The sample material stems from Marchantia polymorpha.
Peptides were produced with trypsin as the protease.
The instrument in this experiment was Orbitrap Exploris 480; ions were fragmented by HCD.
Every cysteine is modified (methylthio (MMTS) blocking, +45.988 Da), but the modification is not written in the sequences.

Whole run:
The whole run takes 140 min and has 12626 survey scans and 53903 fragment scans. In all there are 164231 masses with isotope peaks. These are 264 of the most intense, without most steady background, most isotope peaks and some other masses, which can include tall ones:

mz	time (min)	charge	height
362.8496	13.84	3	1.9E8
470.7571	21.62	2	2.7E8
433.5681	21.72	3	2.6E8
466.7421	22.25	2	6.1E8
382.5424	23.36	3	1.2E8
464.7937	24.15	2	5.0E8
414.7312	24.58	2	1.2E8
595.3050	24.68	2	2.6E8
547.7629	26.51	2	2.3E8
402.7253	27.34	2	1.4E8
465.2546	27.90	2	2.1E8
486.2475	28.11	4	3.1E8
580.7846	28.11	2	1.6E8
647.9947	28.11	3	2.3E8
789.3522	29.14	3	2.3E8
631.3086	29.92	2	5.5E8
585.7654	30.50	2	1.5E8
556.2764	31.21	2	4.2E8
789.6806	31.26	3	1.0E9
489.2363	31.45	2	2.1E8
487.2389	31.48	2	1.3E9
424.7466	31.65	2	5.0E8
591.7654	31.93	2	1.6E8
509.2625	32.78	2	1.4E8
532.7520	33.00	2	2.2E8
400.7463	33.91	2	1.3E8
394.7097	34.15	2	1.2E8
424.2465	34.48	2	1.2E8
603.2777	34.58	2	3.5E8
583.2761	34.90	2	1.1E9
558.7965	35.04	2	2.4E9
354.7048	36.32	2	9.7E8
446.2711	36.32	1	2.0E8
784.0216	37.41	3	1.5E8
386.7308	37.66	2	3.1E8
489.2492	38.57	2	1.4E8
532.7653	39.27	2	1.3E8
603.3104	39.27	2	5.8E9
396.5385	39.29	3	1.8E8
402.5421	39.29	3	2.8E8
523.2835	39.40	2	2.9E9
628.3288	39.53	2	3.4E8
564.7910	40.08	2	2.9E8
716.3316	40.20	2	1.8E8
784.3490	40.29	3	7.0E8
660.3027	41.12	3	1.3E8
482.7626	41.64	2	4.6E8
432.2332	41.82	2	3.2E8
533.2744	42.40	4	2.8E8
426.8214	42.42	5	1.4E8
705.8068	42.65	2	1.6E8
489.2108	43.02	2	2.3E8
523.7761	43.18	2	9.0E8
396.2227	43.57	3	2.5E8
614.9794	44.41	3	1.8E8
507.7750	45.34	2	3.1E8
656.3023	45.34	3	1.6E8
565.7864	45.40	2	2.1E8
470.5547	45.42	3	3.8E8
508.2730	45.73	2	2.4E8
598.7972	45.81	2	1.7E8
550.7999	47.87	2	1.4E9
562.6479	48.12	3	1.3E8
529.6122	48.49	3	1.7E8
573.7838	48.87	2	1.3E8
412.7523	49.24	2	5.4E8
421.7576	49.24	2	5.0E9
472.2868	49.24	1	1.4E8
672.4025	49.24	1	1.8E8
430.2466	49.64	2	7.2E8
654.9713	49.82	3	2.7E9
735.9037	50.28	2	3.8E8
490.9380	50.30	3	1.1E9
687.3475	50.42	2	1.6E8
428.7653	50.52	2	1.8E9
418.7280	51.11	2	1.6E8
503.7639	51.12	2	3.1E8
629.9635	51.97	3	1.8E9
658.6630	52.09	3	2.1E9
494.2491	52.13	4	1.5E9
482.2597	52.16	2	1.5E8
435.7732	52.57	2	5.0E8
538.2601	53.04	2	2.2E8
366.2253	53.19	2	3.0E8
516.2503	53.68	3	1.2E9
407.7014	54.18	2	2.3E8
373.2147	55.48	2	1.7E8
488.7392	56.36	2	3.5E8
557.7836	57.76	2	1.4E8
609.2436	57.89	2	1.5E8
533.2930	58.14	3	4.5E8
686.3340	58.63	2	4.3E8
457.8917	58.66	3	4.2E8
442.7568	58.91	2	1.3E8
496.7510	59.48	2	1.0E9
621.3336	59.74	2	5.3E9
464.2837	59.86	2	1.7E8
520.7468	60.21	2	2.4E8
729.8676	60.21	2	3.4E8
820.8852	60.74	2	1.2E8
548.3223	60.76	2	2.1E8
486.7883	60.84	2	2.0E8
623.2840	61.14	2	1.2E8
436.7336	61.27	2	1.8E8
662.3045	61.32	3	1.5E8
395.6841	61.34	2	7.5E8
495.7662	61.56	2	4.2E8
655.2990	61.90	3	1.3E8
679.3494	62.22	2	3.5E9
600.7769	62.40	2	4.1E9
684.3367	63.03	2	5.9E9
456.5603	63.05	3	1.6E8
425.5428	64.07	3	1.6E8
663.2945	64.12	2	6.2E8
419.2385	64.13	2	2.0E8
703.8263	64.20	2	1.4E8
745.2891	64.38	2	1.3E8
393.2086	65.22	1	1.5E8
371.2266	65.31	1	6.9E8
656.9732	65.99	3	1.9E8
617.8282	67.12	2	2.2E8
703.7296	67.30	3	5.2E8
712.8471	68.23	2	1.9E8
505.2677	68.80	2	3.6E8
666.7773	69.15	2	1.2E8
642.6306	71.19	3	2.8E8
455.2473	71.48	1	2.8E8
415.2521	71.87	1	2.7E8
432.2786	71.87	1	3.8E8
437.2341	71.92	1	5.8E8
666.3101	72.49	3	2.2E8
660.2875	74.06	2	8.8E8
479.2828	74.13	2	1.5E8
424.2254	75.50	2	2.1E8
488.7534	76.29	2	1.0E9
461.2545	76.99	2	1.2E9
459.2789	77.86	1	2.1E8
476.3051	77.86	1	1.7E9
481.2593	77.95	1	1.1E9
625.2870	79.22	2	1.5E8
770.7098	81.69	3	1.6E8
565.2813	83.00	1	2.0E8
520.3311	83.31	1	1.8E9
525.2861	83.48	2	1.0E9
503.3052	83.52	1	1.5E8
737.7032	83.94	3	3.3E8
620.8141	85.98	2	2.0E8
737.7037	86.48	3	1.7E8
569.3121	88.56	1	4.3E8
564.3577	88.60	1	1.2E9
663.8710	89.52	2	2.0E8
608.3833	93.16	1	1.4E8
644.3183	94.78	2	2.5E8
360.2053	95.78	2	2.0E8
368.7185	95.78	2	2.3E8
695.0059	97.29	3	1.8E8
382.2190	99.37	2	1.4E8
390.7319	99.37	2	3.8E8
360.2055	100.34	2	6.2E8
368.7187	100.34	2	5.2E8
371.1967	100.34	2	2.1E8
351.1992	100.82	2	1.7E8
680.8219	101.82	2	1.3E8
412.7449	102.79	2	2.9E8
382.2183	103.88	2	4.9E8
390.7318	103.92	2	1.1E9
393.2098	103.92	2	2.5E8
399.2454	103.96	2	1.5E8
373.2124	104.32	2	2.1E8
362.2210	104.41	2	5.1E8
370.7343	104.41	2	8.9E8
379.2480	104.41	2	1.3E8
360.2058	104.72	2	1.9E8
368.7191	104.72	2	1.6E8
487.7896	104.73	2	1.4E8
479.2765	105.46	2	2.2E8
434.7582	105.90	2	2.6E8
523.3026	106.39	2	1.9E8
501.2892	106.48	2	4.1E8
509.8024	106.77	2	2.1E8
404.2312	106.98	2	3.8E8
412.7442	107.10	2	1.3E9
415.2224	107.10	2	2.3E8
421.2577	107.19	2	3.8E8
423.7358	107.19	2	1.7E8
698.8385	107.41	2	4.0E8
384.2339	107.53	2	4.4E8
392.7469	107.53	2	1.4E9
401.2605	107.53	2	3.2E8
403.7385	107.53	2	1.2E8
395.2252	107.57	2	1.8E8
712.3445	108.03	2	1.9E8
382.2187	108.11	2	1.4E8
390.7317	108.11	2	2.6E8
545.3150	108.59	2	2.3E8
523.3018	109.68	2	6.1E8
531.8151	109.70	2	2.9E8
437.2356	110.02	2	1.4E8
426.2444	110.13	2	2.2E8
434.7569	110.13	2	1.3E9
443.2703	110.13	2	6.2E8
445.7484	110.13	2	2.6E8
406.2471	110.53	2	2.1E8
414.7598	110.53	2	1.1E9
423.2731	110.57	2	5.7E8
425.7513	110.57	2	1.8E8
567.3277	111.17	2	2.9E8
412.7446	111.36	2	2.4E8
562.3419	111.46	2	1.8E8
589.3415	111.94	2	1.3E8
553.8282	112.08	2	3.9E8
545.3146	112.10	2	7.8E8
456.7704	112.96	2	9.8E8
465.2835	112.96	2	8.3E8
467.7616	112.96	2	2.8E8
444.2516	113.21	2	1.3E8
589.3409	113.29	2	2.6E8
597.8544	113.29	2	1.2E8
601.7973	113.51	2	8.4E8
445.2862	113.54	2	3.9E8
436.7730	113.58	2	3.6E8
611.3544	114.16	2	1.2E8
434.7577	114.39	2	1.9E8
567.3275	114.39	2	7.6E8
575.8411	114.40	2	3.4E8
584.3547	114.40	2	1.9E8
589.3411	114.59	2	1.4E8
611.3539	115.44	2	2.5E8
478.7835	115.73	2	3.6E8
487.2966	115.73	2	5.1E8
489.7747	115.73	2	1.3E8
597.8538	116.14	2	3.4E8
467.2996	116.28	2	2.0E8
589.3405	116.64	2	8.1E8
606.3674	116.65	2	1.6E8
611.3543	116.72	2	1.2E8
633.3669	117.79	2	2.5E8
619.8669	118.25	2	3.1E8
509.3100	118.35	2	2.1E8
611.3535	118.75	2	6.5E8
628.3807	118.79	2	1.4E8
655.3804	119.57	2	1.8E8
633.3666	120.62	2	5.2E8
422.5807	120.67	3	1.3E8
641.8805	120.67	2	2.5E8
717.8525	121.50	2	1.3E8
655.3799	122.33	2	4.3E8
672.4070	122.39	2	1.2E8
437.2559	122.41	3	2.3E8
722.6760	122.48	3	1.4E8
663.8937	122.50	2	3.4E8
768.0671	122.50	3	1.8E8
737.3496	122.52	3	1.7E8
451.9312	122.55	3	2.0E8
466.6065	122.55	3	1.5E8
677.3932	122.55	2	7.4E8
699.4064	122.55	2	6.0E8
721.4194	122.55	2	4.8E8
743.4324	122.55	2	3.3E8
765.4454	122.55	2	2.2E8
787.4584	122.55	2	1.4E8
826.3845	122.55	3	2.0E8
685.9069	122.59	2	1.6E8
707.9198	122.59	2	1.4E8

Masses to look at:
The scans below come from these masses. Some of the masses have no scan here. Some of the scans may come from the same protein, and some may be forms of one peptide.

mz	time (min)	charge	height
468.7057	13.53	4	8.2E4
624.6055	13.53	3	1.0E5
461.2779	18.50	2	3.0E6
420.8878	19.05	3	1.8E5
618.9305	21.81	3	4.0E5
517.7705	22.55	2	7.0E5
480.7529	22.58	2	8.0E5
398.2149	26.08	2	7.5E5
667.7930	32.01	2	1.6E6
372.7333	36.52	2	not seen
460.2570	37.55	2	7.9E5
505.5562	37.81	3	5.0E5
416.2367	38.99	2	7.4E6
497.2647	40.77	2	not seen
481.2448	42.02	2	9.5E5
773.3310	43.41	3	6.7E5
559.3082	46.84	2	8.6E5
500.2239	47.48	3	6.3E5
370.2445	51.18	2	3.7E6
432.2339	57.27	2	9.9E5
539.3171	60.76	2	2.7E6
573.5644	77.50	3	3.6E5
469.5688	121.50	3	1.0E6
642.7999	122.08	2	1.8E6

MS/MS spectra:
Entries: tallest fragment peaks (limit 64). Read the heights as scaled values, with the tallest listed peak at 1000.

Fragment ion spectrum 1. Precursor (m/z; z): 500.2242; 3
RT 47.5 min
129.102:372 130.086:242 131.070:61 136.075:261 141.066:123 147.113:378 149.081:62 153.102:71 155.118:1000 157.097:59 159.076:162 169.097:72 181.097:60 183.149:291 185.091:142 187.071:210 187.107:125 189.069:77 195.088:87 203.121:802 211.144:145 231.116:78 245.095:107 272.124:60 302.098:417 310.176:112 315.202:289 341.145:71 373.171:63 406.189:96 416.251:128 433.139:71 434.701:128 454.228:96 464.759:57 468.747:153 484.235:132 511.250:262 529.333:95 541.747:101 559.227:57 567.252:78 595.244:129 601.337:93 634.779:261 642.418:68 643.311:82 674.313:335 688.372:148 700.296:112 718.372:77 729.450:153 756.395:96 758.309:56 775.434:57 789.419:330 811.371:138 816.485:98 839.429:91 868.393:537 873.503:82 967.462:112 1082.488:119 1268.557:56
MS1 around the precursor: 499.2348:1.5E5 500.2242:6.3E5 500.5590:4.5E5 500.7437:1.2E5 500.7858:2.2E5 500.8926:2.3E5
Peptide candidates: {"VMGEDVGHYGGSYK": 0.99}
Assigned peaks:
129.102	y1-H2O
130.086	y1-NH3
136.075	imm. Y
147.113	y1
157.097	int(VG)
159.076	int(GE-CO)
187.071	int(GE)
189.069	int(MG)
195.088	int(GH)
203.121	a2
231.116	b2
272.124	int(DVG)
302.098	int(GED)
310.176	y2
406.189	y7 2+
433.139	int(MGED)
434.701	y8 2+
454.228	y4
484.235	y9 2+
511.250	y5
541.747	y10 2+
595.244	b12 2+
634.779	y12 2+
674.313	y6
700.296	y13 2+
811.371	y7
868.393	y8
967.462	y9
1082.488	y10
1268.557	y12

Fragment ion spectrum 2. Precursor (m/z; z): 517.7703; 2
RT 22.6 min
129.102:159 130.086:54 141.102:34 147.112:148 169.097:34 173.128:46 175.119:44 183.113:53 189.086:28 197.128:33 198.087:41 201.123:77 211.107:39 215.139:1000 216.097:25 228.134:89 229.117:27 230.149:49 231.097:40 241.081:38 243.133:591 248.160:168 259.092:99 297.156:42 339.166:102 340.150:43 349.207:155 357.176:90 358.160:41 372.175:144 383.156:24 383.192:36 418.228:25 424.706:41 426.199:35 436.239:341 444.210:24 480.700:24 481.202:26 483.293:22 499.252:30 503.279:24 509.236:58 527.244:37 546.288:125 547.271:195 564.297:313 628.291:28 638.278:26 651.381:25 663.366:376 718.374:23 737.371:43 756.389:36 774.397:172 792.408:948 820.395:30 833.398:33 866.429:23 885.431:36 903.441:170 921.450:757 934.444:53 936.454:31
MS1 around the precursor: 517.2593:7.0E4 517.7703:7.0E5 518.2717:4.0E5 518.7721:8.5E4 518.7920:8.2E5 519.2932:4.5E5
Peptide candidates: {"IEEVQSTTK": 0.99}
Assigned peaks:
129.102	y1-H2O
130.086	y1-NH3
147.112	y1
189.086	int(ST)
198.087	int(QS-H2O)
201.123	int(EV-CO)
211.107	int(EV-H2O)
215.139	a2
216.097	int(QS)
228.134	int(VQ)
229.117	int(EV)
230.149	y2-H2O
231.097	int(EE-CO)
241.081	int(EE-H2O)
243.133	b2
248.160	y2
259.092	int(EE)
339.166	int(EVQ-H2O)
340.150	int(EEV-H2O)
349.207	y3
357.176	int(EVQ)
358.160	int(EEV)
372.175	b3
418.228	y4-H2O
436.239	y4
444.210	int(EVQS)
546.288	y5-H2O
547.271	y5-NH3
564.297	y5
663.366	y6
774.397	y7-H2O
792.408	y7
903.441	y8-H2O
921.450	y8

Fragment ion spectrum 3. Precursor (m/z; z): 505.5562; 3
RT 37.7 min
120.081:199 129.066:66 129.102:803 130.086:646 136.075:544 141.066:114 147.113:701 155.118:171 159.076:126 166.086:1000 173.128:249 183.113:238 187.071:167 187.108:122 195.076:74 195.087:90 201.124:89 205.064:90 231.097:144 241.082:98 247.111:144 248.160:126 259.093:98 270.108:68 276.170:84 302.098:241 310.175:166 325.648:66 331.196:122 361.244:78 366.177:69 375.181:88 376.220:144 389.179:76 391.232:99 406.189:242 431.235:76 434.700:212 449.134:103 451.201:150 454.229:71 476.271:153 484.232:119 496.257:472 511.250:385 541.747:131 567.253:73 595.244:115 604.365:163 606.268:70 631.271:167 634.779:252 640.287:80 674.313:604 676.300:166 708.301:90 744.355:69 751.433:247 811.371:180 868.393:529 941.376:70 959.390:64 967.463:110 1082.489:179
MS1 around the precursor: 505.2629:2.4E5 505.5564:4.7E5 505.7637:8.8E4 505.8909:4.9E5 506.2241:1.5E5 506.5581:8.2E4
Against scan 1, the neutral mass is about 16.00 Da heavier. The peaks in common include that scan's y7 2+, y8, y8 2+, y9, y9 2+, y10, y10 2+ and y12 2+. Shifted by that mass, divided by the ion's charge: scan 1's b2 to 247.111, y13 2+ to 708.301.
Peptide candidates: {"VM[Oxidation]GEDVGHYGGSYK": 0.99}
Assigned peaks:
129.102	y1-H2O
130.086	y1-NH3
136.075	imm. Y
147.113	y1
159.076	int(GE-CO)
183.113	b2-CH4SO
187.071	int(GE)
195.087	int(GH)
205.064	int(M[Oxidation]G)
247.111	b2
302.098	int(GED)
310.175	y2
406.189	y7 2+
434.700	y8 2+
449.134	int(M[Oxidation]GED)
454.229	y4
484.232	y9 2+
511.250	y5
541.747	y10 2+
606.268	y11 2+
634.779	y12 2+
674.313	y6
676.300	y13-CH4SO 2+
708.301	y13 2+
811.371	y7
868.393	y8
967.463	y9
1082.489	y10

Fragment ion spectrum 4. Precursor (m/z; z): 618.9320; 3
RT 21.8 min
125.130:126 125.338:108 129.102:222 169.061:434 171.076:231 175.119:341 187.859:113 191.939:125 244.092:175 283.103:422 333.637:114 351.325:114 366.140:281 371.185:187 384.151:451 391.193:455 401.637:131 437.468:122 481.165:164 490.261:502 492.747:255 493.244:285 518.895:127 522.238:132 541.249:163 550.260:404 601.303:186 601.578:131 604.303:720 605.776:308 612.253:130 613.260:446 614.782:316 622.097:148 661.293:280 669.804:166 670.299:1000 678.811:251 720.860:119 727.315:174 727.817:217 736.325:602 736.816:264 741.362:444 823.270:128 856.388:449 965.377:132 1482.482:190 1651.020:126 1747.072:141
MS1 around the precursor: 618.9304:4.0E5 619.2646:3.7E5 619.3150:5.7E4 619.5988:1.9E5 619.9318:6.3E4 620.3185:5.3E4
Peptide candidates: {"[Gln->pyro-Glu]-QGNTDQEDKDHNVSER": 0.99}
Assigned peaks:
169.061	b2
175.119	y1
244.092	int(DQ)
283.103	b3
366.140	b4-H2O
371.185	y6 2+
384.151	b4
391.193	y3
481.165	b5-H2O
490.261	y4
492.747	y8 2+
493.244	y8 2+ M+1
541.249	y9-H2O 2+
550.260	y9 2+
604.303	y5
605.776	y10-H2O 2+
613.260	p-NH3 3+
614.782	y10 2+
669.804	y11-H2O 2+
670.299	y11-NH3 2+
678.811	y11 2+
727.315	y12-H2O 2+
727.817	y12-NH3 2+
736.325	y12 2+
741.362	y6
856.388	y7

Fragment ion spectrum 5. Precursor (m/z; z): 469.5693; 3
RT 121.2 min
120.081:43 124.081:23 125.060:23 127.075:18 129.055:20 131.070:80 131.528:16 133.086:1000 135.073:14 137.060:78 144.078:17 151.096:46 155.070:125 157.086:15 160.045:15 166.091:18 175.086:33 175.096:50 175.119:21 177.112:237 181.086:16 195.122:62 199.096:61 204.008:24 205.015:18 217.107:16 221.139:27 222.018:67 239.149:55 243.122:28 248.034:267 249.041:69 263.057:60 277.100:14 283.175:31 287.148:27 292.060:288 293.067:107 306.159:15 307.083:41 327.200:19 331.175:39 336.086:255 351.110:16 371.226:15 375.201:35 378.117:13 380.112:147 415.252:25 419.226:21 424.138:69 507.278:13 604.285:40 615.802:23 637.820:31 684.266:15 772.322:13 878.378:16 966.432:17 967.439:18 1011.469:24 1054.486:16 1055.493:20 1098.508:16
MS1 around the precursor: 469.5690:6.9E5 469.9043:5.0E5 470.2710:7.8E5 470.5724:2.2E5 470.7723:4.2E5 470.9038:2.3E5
Peptide candidates: no peptide assigned

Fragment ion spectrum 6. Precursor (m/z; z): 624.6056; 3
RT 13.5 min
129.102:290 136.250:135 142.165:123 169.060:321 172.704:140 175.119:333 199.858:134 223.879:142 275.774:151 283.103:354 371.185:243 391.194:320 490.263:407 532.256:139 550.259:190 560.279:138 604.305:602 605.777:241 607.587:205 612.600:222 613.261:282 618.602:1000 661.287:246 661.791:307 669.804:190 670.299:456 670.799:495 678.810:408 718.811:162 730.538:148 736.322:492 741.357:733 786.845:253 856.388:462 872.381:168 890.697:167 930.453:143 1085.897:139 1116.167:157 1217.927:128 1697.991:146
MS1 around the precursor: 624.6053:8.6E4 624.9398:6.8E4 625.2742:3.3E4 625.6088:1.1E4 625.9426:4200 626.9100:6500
Against scan 4, this peptide measures about 17.02 Da heavier. Recurring here: that scan's y4, y5, y6, y6 2+, y7, y9 2+, y11 2+ and y12 2+.
Peptide candidates: {"QGNTDQEDKDHNVSER": 0.99}
Assigned peaks:
169.060	b2-NH3
175.119	y1
283.103	b3-NH3
371.185	y6 2+
391.194	y3
490.263	y4
550.259	y9 2+
604.305	y5
605.777	y10-H2O 2+
618.602	p-H2O 3+
669.804	y11-H2O 2+
670.299	y11-NH3 2+
670.799	y11-NH3 2+ M+1
678.810	y11 2+
736.322	y12 2+
741.357	y6
786.845	y13 2+
856.388	y7
872.381	y15 2+

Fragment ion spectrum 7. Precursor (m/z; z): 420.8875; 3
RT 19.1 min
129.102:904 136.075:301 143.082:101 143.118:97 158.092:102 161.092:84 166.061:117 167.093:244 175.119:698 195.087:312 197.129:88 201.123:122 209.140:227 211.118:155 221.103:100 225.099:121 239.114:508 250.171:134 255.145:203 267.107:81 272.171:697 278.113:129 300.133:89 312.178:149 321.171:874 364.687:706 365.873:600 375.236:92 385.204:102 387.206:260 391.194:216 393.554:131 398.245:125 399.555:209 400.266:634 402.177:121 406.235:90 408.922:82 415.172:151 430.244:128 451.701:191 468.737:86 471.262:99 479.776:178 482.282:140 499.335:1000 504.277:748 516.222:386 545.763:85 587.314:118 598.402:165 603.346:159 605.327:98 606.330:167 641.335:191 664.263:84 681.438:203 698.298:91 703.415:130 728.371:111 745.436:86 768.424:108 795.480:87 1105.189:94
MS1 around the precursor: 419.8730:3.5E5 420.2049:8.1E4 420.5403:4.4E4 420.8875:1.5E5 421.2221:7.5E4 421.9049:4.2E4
Peptide candidates: {"THYNM[Oxidation]VVKPR": 0.99}
Assigned peaks:
136.075	imm. Y
158.092	y1-NH3
175.119	y1
211.118	a2
221.103	b2-H2O
239.114	b2
250.171	y4 2+
255.145	y2-NH3
272.171	y2
387.206	y9 3+
398.245	y7-CH4SO 2+
399.555	p-CH4SO 3+
400.266	y3
402.177	b3
415.172	int(HYN)
430.244	y7 2+
499.335	y4
516.222	b4
598.402	y5
681.438	y6-CH4SO
745.436	y6
795.480	y7-CH4SO

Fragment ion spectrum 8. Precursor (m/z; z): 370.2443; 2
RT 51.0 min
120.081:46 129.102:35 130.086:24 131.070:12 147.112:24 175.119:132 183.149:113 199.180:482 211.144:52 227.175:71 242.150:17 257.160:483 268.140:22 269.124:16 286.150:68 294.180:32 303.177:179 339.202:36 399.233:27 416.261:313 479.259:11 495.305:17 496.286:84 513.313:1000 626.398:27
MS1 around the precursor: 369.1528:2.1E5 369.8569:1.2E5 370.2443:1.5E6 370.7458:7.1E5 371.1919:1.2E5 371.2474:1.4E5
Peptide candidates: {"LLPVAAR": 0.25, "LLVPAAR": 0.15, "anything else": 0.60}
The order of two neighbouring residues is in doubt.
Assigned peaks (best match):
175.119	y1
183.149	int(LP-CO)
199.180	a2
211.144	int(LP)
227.175	b2
242.150	int(VAA)
257.160	y5 2+
339.202	int(PVAA)
399.233	y4-NH3
416.261	y4
496.286	y5-NH3
513.313	y5
626.398	y6

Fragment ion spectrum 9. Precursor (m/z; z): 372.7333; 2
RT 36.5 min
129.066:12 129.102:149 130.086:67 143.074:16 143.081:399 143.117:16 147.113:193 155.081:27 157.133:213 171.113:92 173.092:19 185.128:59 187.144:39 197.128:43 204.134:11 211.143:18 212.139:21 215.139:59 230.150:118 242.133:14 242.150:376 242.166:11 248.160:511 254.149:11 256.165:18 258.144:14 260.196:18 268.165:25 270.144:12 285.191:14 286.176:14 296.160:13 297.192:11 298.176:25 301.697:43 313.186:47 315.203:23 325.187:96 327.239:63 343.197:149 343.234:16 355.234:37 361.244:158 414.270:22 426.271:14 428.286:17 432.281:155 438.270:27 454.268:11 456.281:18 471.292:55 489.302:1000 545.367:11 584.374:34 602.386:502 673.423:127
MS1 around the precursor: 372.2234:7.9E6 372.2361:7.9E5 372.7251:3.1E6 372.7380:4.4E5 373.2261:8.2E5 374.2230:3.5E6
Peptide candidates: {"AAIGALTK": 0.99}
Assigned peaks:
129.066	int(GA)
129.102	y1-H2O
130.086	y1-NH3
143.081	b2
143.117	int(IG-CO)
147.113	y1
157.133	int(AI-CO)
171.113	int(IG)
185.128	int(AI)
187.144	int(LT-CO)
197.128	int(LT-H2O)
215.139	int(LT)
230.150	y2-H2O
242.150	int(AIG)
248.160	y2
256.165	b3
268.165	int(ALT-H2O)
285.191	a4
286.176	int(ALT)
301.697	y6 2+
313.186	b4
343.197	int(GALT)
343.234	y3-H2O
355.234	int(IGAL)
361.244	y3
414.270	y4-H2O
432.281	y4
471.292	y5-H2O
489.302	y5
584.374	y6-H2O
602.386	y6
673.423	y7

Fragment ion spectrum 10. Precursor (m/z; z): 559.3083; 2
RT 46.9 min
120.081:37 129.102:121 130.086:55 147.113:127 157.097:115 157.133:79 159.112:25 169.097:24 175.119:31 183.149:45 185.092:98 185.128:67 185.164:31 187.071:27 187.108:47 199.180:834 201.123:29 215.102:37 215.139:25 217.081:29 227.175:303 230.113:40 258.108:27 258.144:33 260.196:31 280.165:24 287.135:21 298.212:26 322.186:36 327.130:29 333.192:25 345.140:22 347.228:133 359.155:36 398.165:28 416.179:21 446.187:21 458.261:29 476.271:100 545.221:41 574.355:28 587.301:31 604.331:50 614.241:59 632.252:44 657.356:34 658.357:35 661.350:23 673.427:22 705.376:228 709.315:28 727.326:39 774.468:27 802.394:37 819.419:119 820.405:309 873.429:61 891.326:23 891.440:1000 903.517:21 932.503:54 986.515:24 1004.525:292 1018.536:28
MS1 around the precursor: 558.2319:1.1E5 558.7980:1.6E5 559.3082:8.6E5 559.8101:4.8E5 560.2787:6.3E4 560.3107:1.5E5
Peptide candidates: {"ILADTQESLK": 0.99}
Assigned peaks:
129.102	y1-H2O
130.086	y1-NH3
147.113	y1
157.133	int(LA-CO)
185.128	int(LA)
187.071	int(AD)
199.180	a2
201.123	int(SL)
217.081	int(DT)
227.175	b2
230.113	int(TQ)
258.108	int(QE)
260.196	y2
298.212	b3
327.130	int(DTQ-H2O)
345.140	int(DTQ)
347.228	y3
359.155	int(TQE)
416.179	int(ADTQ)
446.187	int(TQES)
458.261	y4-H2O
476.271	y4
587.301	y5-NH3
604.331	y5
705.376	y6
802.394	y7-H2O
820.405	y7
873.429	y8-H2O
891.440	y8
986.515	y9-H2O
1004.525	y9

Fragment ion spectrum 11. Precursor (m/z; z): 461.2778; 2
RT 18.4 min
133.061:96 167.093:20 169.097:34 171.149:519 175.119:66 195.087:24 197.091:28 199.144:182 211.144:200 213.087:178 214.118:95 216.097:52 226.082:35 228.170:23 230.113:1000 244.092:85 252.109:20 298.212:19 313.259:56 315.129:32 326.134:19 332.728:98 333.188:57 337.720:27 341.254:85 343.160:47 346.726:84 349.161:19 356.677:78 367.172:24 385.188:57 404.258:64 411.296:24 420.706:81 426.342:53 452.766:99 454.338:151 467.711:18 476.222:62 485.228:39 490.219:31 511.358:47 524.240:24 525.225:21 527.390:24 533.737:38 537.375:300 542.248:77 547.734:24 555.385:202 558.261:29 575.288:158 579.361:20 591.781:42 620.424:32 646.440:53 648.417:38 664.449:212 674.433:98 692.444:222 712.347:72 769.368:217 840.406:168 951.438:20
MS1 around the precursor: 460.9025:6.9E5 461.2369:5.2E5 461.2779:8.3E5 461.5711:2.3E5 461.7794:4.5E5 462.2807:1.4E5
Peptide candidates: no confident match

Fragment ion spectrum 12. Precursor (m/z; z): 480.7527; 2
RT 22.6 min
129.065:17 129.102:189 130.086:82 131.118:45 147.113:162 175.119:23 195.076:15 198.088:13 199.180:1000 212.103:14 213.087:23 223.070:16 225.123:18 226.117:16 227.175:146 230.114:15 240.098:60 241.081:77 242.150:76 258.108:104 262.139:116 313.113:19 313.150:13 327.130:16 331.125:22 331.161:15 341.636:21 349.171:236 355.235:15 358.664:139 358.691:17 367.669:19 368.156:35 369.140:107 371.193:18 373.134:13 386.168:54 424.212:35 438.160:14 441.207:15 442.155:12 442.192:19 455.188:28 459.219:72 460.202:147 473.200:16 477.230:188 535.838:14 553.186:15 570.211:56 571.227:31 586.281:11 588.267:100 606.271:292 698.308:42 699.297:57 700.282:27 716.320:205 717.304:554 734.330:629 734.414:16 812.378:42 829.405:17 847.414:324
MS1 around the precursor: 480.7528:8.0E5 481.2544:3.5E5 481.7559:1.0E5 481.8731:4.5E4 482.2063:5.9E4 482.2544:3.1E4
Peptide candidates: {"LLQEQSDK": 0.99}
Assigned peaks:
129.102	y1-H2O
130.086	y1-NH3
147.113	y1
199.180	a2
227.175	b2
230.114	y4-H2O 2+
240.098	int(QE-H2O)
242.150	int(LQ)
258.108	int(QE)
262.139	y2
313.113	int(QSD-H2O)
331.125	int(QSD)
331.161	y3-H2O
349.171	y3
355.235	b3
358.664	y6-H2O 2+
367.669	y6 2+
368.156	int(QEQ-H2O)
371.193	int(LQE)
386.168	int(QEQ)
424.212	y7 2+
459.219	y4-H2O
460.202	y4-NH3
473.200	int(QEQS)
477.230	y4
588.267	y5-H2O
606.271	y5
716.320	y6-H2O
717.304	y6-NH3
734.330	y6
829.405	y7-H2O
847.414	y7

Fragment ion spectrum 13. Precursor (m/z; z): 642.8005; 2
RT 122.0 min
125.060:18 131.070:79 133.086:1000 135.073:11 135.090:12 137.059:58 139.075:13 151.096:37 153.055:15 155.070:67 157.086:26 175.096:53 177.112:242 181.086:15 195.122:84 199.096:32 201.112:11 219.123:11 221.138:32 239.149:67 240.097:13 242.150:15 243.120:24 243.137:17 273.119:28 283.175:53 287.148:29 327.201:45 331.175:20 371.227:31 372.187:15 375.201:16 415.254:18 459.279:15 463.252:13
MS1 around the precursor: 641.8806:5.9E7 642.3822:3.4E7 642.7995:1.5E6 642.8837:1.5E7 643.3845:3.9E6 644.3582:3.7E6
Peptide candidates: unidentified

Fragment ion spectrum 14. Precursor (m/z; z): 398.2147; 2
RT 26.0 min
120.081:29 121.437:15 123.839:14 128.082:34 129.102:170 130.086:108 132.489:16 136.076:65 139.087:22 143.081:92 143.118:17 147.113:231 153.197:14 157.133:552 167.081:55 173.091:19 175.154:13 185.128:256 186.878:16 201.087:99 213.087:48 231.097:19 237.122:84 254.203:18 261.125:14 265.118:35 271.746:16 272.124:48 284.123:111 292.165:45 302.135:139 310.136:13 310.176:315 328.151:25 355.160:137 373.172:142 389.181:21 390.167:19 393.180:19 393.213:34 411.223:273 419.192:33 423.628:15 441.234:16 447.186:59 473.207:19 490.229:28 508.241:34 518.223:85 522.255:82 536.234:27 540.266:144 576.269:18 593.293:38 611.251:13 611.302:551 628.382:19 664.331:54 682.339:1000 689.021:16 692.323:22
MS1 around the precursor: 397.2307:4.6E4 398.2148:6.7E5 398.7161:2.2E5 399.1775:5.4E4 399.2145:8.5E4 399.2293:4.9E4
Peptide candidates: {"IAAETYK": 0.99}
Assigned peaks:
129.102	y1-H2O
130.086	y1-NH3
136.076	imm. Y
143.081	int(AA)
147.113	y1
157.133	a2
173.091	int(AE-CO)
185.128	b2
201.087	int(AE)
213.087	int(ET-H2O)
231.097	int(ET)
237.122	int(TY-CO)
265.118	int(TY)
272.124	int(AAE)
284.123	int(AET-H2O)
292.165	y2-H2O
302.135	int(AET)
310.176	y2
373.172	int(AAET)
393.213	y3-H2O
411.223	y3
522.255	y4-H2O
540.266	y4
593.293	y5-H2O
611.302	y5
664.331	y6-H2O
682.339	y6

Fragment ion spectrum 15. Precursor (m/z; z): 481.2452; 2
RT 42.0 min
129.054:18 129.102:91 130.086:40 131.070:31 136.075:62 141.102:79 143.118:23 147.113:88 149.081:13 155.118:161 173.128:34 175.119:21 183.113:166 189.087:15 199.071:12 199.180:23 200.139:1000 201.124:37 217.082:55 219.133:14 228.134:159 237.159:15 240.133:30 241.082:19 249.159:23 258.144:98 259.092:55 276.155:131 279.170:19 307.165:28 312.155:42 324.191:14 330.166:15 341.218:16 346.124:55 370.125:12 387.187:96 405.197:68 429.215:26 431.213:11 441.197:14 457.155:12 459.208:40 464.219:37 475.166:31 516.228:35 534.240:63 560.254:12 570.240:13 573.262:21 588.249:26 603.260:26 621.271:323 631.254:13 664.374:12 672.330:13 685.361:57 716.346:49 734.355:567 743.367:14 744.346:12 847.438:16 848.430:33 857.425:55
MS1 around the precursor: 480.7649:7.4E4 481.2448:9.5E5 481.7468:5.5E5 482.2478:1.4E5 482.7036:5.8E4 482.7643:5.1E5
Peptide candidates: {"NILSEEEK": 0.99}
Assigned peaks:
129.102	y1-H2O
130.086	y1-NH3
147.113	y1
173.128	int(LS-CO)
183.113	int(LS-H2O)
189.087	int(SE-CO)
199.071	int(SE-H2O)
200.139	a2
201.124	int(LS)
217.082	int(SE)
228.134	b2
241.082	int(EE-H2O)
258.144	y2-H2O
259.092	int(EE)
276.155	y2
312.155	int(LSE-H2O)
324.191	b3-NH3
330.166	int(LSE)
341.218	b3
346.124	int(SEE)
387.187	y3-H2O
405.197	y3
459.208	int(LSEE)
475.166	int(SEEE)
516.228	y4-H2O
534.240	y4
603.260	y5-H2O
621.271	y5
716.346	y6-H2O
734.355	y6
847.438	y7

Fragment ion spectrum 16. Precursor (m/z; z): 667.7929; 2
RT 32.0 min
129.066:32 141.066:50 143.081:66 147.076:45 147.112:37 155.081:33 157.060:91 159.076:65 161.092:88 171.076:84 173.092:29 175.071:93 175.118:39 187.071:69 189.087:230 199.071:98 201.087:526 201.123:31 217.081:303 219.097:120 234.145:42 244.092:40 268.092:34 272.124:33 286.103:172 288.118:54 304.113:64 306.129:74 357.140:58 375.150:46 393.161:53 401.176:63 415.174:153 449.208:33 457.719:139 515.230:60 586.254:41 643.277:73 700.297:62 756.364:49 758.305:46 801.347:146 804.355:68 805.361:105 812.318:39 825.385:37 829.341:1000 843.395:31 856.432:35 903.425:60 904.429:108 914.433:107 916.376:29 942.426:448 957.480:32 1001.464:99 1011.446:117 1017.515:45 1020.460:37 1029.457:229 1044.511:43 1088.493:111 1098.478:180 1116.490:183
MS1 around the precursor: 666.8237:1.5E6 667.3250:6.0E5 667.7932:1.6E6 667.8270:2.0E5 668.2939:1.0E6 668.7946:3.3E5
Peptide candidates: {"ADQDRNEISSEA": 0.99}
Assigned peaks:
147.076	int(SS-CO)
157.060	int(SS-H2O)
159.076	a2
175.071	int(SS)
187.071	b2
189.087	int(SE-CO)
199.071	int(SE-H2O)
201.087	y2-H2O
201.123	int(IS)
217.081	int(SE)
219.097	y2
244.092	int(DQ)
286.103	int(SSE-H2O)
288.118	y3-H2O
304.113	int(SSE)
306.129	y3
375.150	y4-H2O
393.161	y4
415.174	b7 2+
515.230	b9 2+
586.254	b5
700.297	b6
801.347	a7
812.318	b7-NH3
829.341	b7
914.433	a8
942.426	b8
1001.464	a9
1011.446	b9-H2O
1020.460	y9
1029.457	b9
1088.493	a10
1098.478	b10-H2O
1116.490	b10

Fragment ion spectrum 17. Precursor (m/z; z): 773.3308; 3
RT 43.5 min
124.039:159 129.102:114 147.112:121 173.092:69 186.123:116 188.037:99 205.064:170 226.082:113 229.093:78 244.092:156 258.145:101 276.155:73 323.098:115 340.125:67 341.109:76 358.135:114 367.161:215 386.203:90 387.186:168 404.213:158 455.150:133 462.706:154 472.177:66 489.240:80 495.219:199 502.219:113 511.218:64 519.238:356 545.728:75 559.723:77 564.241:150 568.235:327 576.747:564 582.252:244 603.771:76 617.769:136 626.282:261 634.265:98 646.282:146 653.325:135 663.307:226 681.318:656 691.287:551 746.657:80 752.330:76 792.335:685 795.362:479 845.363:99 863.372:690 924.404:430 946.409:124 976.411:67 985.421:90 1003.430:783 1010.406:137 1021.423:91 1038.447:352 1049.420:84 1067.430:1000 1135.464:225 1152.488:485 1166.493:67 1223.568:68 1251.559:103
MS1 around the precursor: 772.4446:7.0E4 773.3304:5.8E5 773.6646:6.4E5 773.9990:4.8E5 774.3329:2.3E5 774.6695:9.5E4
Peptide candidates: {"PPGDQSVNENNVGM[Oxidation]ATGDDQEK": 0.99}
Assigned peaks:
129.102	y1-H2O
147.112	y1
173.092	int(AT)
205.064	int(GM[Oxidation])
229.093	int(NN)
244.092	int(DQ)
258.145	y2-H2O
276.155	y2
340.125	int(NEN-H2O)
358.135	int(NEN)
367.161	b4
386.203	y3-H2O
387.186	y3-NH3
404.213	y3
472.177	int(NENN)
495.219	b5
519.238	y4
564.241	b6-H2O
582.252	b6
634.265	y5
653.325	a7
663.307	b7-H2O
681.318	b7
691.287	y6
792.335	y7
795.362	b8
845.363	y8-H2O
863.372	y8
924.404	b9
946.409	y9-CH4SO
976.411	y18 2+
1003.430	y10-CH4SO
1010.406	y9
1021.423	b10-NH3
1038.447	b10
1049.420	y10-H2O
1067.430	y10
1135.464	b11-NH3
1152.488	b11
1166.493	y11
1223.568	a12
1251.559	b12

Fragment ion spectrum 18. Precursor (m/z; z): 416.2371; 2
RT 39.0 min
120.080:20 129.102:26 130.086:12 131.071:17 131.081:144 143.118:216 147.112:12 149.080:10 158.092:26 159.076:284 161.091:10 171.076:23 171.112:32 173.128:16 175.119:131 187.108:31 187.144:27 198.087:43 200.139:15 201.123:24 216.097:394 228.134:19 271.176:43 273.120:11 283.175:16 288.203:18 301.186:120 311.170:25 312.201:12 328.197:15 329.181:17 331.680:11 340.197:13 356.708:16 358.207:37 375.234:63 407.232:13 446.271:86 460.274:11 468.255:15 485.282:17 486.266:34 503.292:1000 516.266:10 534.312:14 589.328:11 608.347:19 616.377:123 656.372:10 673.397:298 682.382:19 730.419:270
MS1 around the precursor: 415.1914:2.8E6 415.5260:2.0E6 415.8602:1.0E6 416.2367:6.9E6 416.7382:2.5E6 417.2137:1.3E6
Peptide candidates: {"TGGIGASLR": 0.99}
Assigned peaks:
131.081	a2
143.118	int(GI-CO)
158.092	y1-NH3
159.076	b2
171.112	int(GI)
173.128	int(SL-CO)
175.119	y1
198.087	b3-H2O
201.123	int(SL)
216.097	b3
228.134	int(GGI)
271.176	y2-NH3
288.203	y2
301.186	a4
311.170	b4-H2O
328.197	y7-H2O 2+
329.181	b4
356.708	y8-H2O 2+
358.207	y3-NH3
375.234	y3
407.232	p-H2O 2+
446.271	y4
485.282	y5-H2O
486.266	y5-NH3
503.292	y5
616.377	y6
656.372	y7-NH3
673.397	y7
730.419	y8

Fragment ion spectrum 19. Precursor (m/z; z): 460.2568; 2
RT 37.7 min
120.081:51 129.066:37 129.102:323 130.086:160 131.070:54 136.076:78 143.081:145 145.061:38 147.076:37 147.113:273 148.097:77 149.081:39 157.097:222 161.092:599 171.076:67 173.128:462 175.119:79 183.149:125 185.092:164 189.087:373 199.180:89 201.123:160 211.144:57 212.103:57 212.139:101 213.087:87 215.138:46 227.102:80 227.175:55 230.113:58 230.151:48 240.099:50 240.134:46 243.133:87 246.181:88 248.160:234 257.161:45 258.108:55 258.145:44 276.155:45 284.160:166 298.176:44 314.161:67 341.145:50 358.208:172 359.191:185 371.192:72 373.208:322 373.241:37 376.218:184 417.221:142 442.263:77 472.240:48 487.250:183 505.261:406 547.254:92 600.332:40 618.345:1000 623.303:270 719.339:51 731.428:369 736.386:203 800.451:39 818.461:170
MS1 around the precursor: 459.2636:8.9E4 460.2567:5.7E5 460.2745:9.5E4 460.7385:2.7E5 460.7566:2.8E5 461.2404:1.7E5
Peptide candidates: {"TSILEQTK": 0.99}
Assigned peaks:
129.102	y1-H2O
130.086	y1-NH3
147.113	y1
161.092	a2
171.076	b2-H2O
173.128	int(SI-CO)
189.087	b2
199.180	int(IL-CO)
201.123	int(SI)
212.103	int(QT-H2O)
215.138	int(LE-CO)
227.175	int(IL)
230.113	int(QT)
230.151	y2-H2O
240.099	int(EQ-H2O)
243.133	int(LE)
248.160	y2
258.108	int(EQ)
284.160	b3-H2O
358.208	y3-H2O
359.191	y3-NH3
371.192	int(LEQ)
376.218	y3
472.240	int(LEQT)
487.250	y4-H2O
505.261	y4
600.332	y5-H2O
618.345	y5
731.428	y6
800.451	y7-H2O
818.461	y7

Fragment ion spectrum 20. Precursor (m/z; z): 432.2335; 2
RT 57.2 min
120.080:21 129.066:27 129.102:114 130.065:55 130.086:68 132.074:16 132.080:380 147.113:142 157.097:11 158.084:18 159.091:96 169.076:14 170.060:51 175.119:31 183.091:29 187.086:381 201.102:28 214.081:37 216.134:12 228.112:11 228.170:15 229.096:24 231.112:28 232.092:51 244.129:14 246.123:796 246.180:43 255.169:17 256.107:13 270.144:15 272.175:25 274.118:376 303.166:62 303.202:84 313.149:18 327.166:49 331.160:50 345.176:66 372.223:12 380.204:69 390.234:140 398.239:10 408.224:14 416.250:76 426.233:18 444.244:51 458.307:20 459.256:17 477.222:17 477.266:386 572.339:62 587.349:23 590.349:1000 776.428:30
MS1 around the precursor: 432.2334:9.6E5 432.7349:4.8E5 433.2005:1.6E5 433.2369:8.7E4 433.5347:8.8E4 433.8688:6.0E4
Peptide candidates: {"SWLSSGVK": 0.99}
Assigned peaks:
129.102	y1-H2O
130.086	y1-NH3
147.113	y1
157.097	int(GV)
159.091	imm. W
214.081	int(SSG-H2O)
228.170	y2-H2O
232.092	int(SSG)
244.129	int(SGV)
246.123	a2
246.180	y2
256.107	b2-H2O
274.118	b2
303.202	y3
331.160	int(SSGV)
345.176	int(LSSG)
372.223	y4-H2O
380.204	y7-NH3 2+
390.234	y4
459.256	y5-H2O
477.266	y5
572.339	y6-H2O
590.349	y6
776.428	y7

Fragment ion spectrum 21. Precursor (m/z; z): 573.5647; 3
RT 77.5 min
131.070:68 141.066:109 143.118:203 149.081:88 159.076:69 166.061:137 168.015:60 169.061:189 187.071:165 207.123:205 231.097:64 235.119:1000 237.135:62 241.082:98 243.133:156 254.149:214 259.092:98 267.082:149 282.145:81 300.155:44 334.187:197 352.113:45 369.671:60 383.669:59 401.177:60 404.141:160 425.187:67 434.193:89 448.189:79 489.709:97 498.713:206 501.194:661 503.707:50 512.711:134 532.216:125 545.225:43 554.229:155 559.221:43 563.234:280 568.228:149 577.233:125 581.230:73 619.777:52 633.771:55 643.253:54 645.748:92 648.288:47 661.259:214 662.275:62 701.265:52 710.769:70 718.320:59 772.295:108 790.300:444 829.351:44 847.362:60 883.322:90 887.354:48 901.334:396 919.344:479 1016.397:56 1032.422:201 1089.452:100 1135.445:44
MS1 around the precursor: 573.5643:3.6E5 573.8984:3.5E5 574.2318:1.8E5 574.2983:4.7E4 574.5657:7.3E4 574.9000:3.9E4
Peptide candidates: {"EGLEEEMERDPHVC": 0.99}
Assigned peaks:
159.076	a2
168.015	y1
169.061	b2-H2O
187.071	b2
267.082	y2
282.145	b3-H2O
300.155	b3
334.187	int(PHV)
401.177	int(ERD)
404.141	y3
501.194	y4
532.216	int(MERD)
581.230	y9 2+
645.748	y10 2+
701.265	y11-H2O 2+

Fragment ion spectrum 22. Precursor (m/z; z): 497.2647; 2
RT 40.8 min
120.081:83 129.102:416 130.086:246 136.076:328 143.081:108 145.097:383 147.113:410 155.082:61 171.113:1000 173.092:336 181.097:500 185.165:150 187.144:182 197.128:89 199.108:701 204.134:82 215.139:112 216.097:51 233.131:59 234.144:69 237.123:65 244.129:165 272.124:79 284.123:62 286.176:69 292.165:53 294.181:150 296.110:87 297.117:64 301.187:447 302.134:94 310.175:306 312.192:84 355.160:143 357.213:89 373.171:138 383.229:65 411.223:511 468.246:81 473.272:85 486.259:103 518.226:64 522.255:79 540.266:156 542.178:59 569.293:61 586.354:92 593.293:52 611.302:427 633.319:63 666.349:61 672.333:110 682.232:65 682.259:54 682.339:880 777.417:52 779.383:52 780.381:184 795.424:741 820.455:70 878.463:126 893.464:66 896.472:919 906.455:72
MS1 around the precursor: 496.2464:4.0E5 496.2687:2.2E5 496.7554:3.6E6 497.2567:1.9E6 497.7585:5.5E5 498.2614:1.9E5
Relative to scan 14, the neutral mass is about 198.10 Da heavier. Recurring here: that scan's y1, y2, y3, y4, y5 and y6. Moved by the same mass: scan 14's b2 to 383.229 (b4 here).
Peptide candidates: {"PTIAAETYK": 0.99}
Assigned peaks:
129.102	y1-H2O
130.086	y1-NH3
136.076	imm. Y
143.081	int(AA)
147.113	y1
171.113	a2
181.097	b2-H2O
187.144	int(TI-CO)
197.128	int(TI-H2O)
199.108	b2
215.139	int(TI)
272.124	int(AAE)
284.123	int(AET-H2O)
286.176	int(TIA)
292.165	y2-H2O
294.181	b3-H2O
302.134	int(AET)
310.175	y2
312.192	b3
357.213	int(TIAA)
373.171	int(AAET)
383.229	b4
411.223	y3
522.255	y4-H2O
540.266	y4
593.293	y5-H2O
611.302	y5
666.349	b7-H2O
682.339	y6
777.417	y7-H2O
795.424	y7
878.463	y8-H2O
896.472	y8

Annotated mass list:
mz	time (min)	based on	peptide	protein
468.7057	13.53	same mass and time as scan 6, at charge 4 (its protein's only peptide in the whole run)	QGNTDQEDKDHNVSER	Histone deacetylation protein Rxt3 (A0A176W2R6) (rests on one peptide)
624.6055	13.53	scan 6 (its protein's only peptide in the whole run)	QGNTDQEDKDHNVSER	Histone deacetylation protein Rxt3 (A0A176W2R6) (rests on one peptide)
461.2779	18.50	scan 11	unknown	-
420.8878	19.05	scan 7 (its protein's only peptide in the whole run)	THYNM[Oxidation]VVKPR	trans-cinnamate 4-monooxygenase (A0A176W1Z6) (rests on one peptide)
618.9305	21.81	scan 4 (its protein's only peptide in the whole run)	[Gln->pyro-Glu]-QGNTDQEDKDHNVSER	Histone deacetylation protein Rxt3 (A0A176W2R6) (rests on one peptide)
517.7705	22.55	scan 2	IEEVQSTTK	RuvB-like helicase (A0A176W4Q7)
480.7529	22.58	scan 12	LLQEQSDK	RuvB-like helicase (A0A176W4Q7)
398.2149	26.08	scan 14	IAAETYK	Uncharacterized protein (A0AAF6AY61)
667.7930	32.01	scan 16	ADQDRNEISSEA	Smr domain-containing protein (A0AAF6AMY9)
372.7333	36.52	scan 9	AAIGALTK	C2 domain-containing protein (A0AAF6BKJ5)
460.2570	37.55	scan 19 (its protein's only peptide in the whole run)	TSILEQTK	TIC214 (rests on one peptide)
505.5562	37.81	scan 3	VM[Oxidation]GEDVGHYGGSYK	pyruvate dehydrogenase (acetyl-transferring) (A0A176WAH0)
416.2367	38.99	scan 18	TGGIGASLR	pyruvate dehydrogenase (acetyl-transferring) (A0A176WAH0)
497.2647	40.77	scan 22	PTIAAETYK	Uncharacterized protein (A0AAF6AY61)
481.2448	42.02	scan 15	NILSEEEK	Uncharacterized protein (A0A176W0B5)
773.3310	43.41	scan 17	PPGDQSVNENNVGM[Oxidation]ATGDDQEK	C2 domain-containing protein (A0AAF6BKJ5)
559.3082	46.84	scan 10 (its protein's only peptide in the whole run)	ILADTQESLK	NB-ARC domain-containing protein (A0AAF6AYZ0) (rests on one peptide)
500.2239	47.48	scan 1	VMGEDVGHYGGSYK	pyruvate dehydrogenase (acetyl-transferring) (A0A176WAH0)
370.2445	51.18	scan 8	LLPVAAR (only a guess)	-
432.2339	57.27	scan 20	SWLSSGVK	Smr domain-containing protein (A0AAF6AMY9)
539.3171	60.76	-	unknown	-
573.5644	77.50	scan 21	EGLEEEMERDPHVC	pyruvate dehydrogenase (acetyl-transferring) (A0A176WAH0)
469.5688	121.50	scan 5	unknown	-
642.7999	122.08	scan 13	unknown	-

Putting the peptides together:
- Scans 1, 3, 18 and 21: 3 peptides of pyruvate dehydrogenase (acetyl-transferring) (AXG93_1112s1030, A0A176WAH0). These scans cover residues 102-129 and 355-363 of its 415 residues.
- Scans 2 and 12: 2 peptides of RuvB-like helicase (AXG93_2646s1170, A0A176W4Q7). These scans cover residues 3-11 and 445-452 of its 456 residues.
- Scans 9 and 17: 2 peptides of C2 domain-containing protein (Mp_5g20900, A0AAF6BKJ5). These scans cover residues 2-23 and 1355-1362 of its 2166 residues.
- Scans 14 and 22: 2 peptides of Uncharacterized protein (Mp_3g06930, A0AAF6AY61). These scans cover residues 457-465 of its 863 residues.
- Scans 16 and 20: 2 peptides of Smr domain-containing protein (Mp_1g08510, A0AAF6AMY9). These scans cover residues 750-769 of its 769 residues.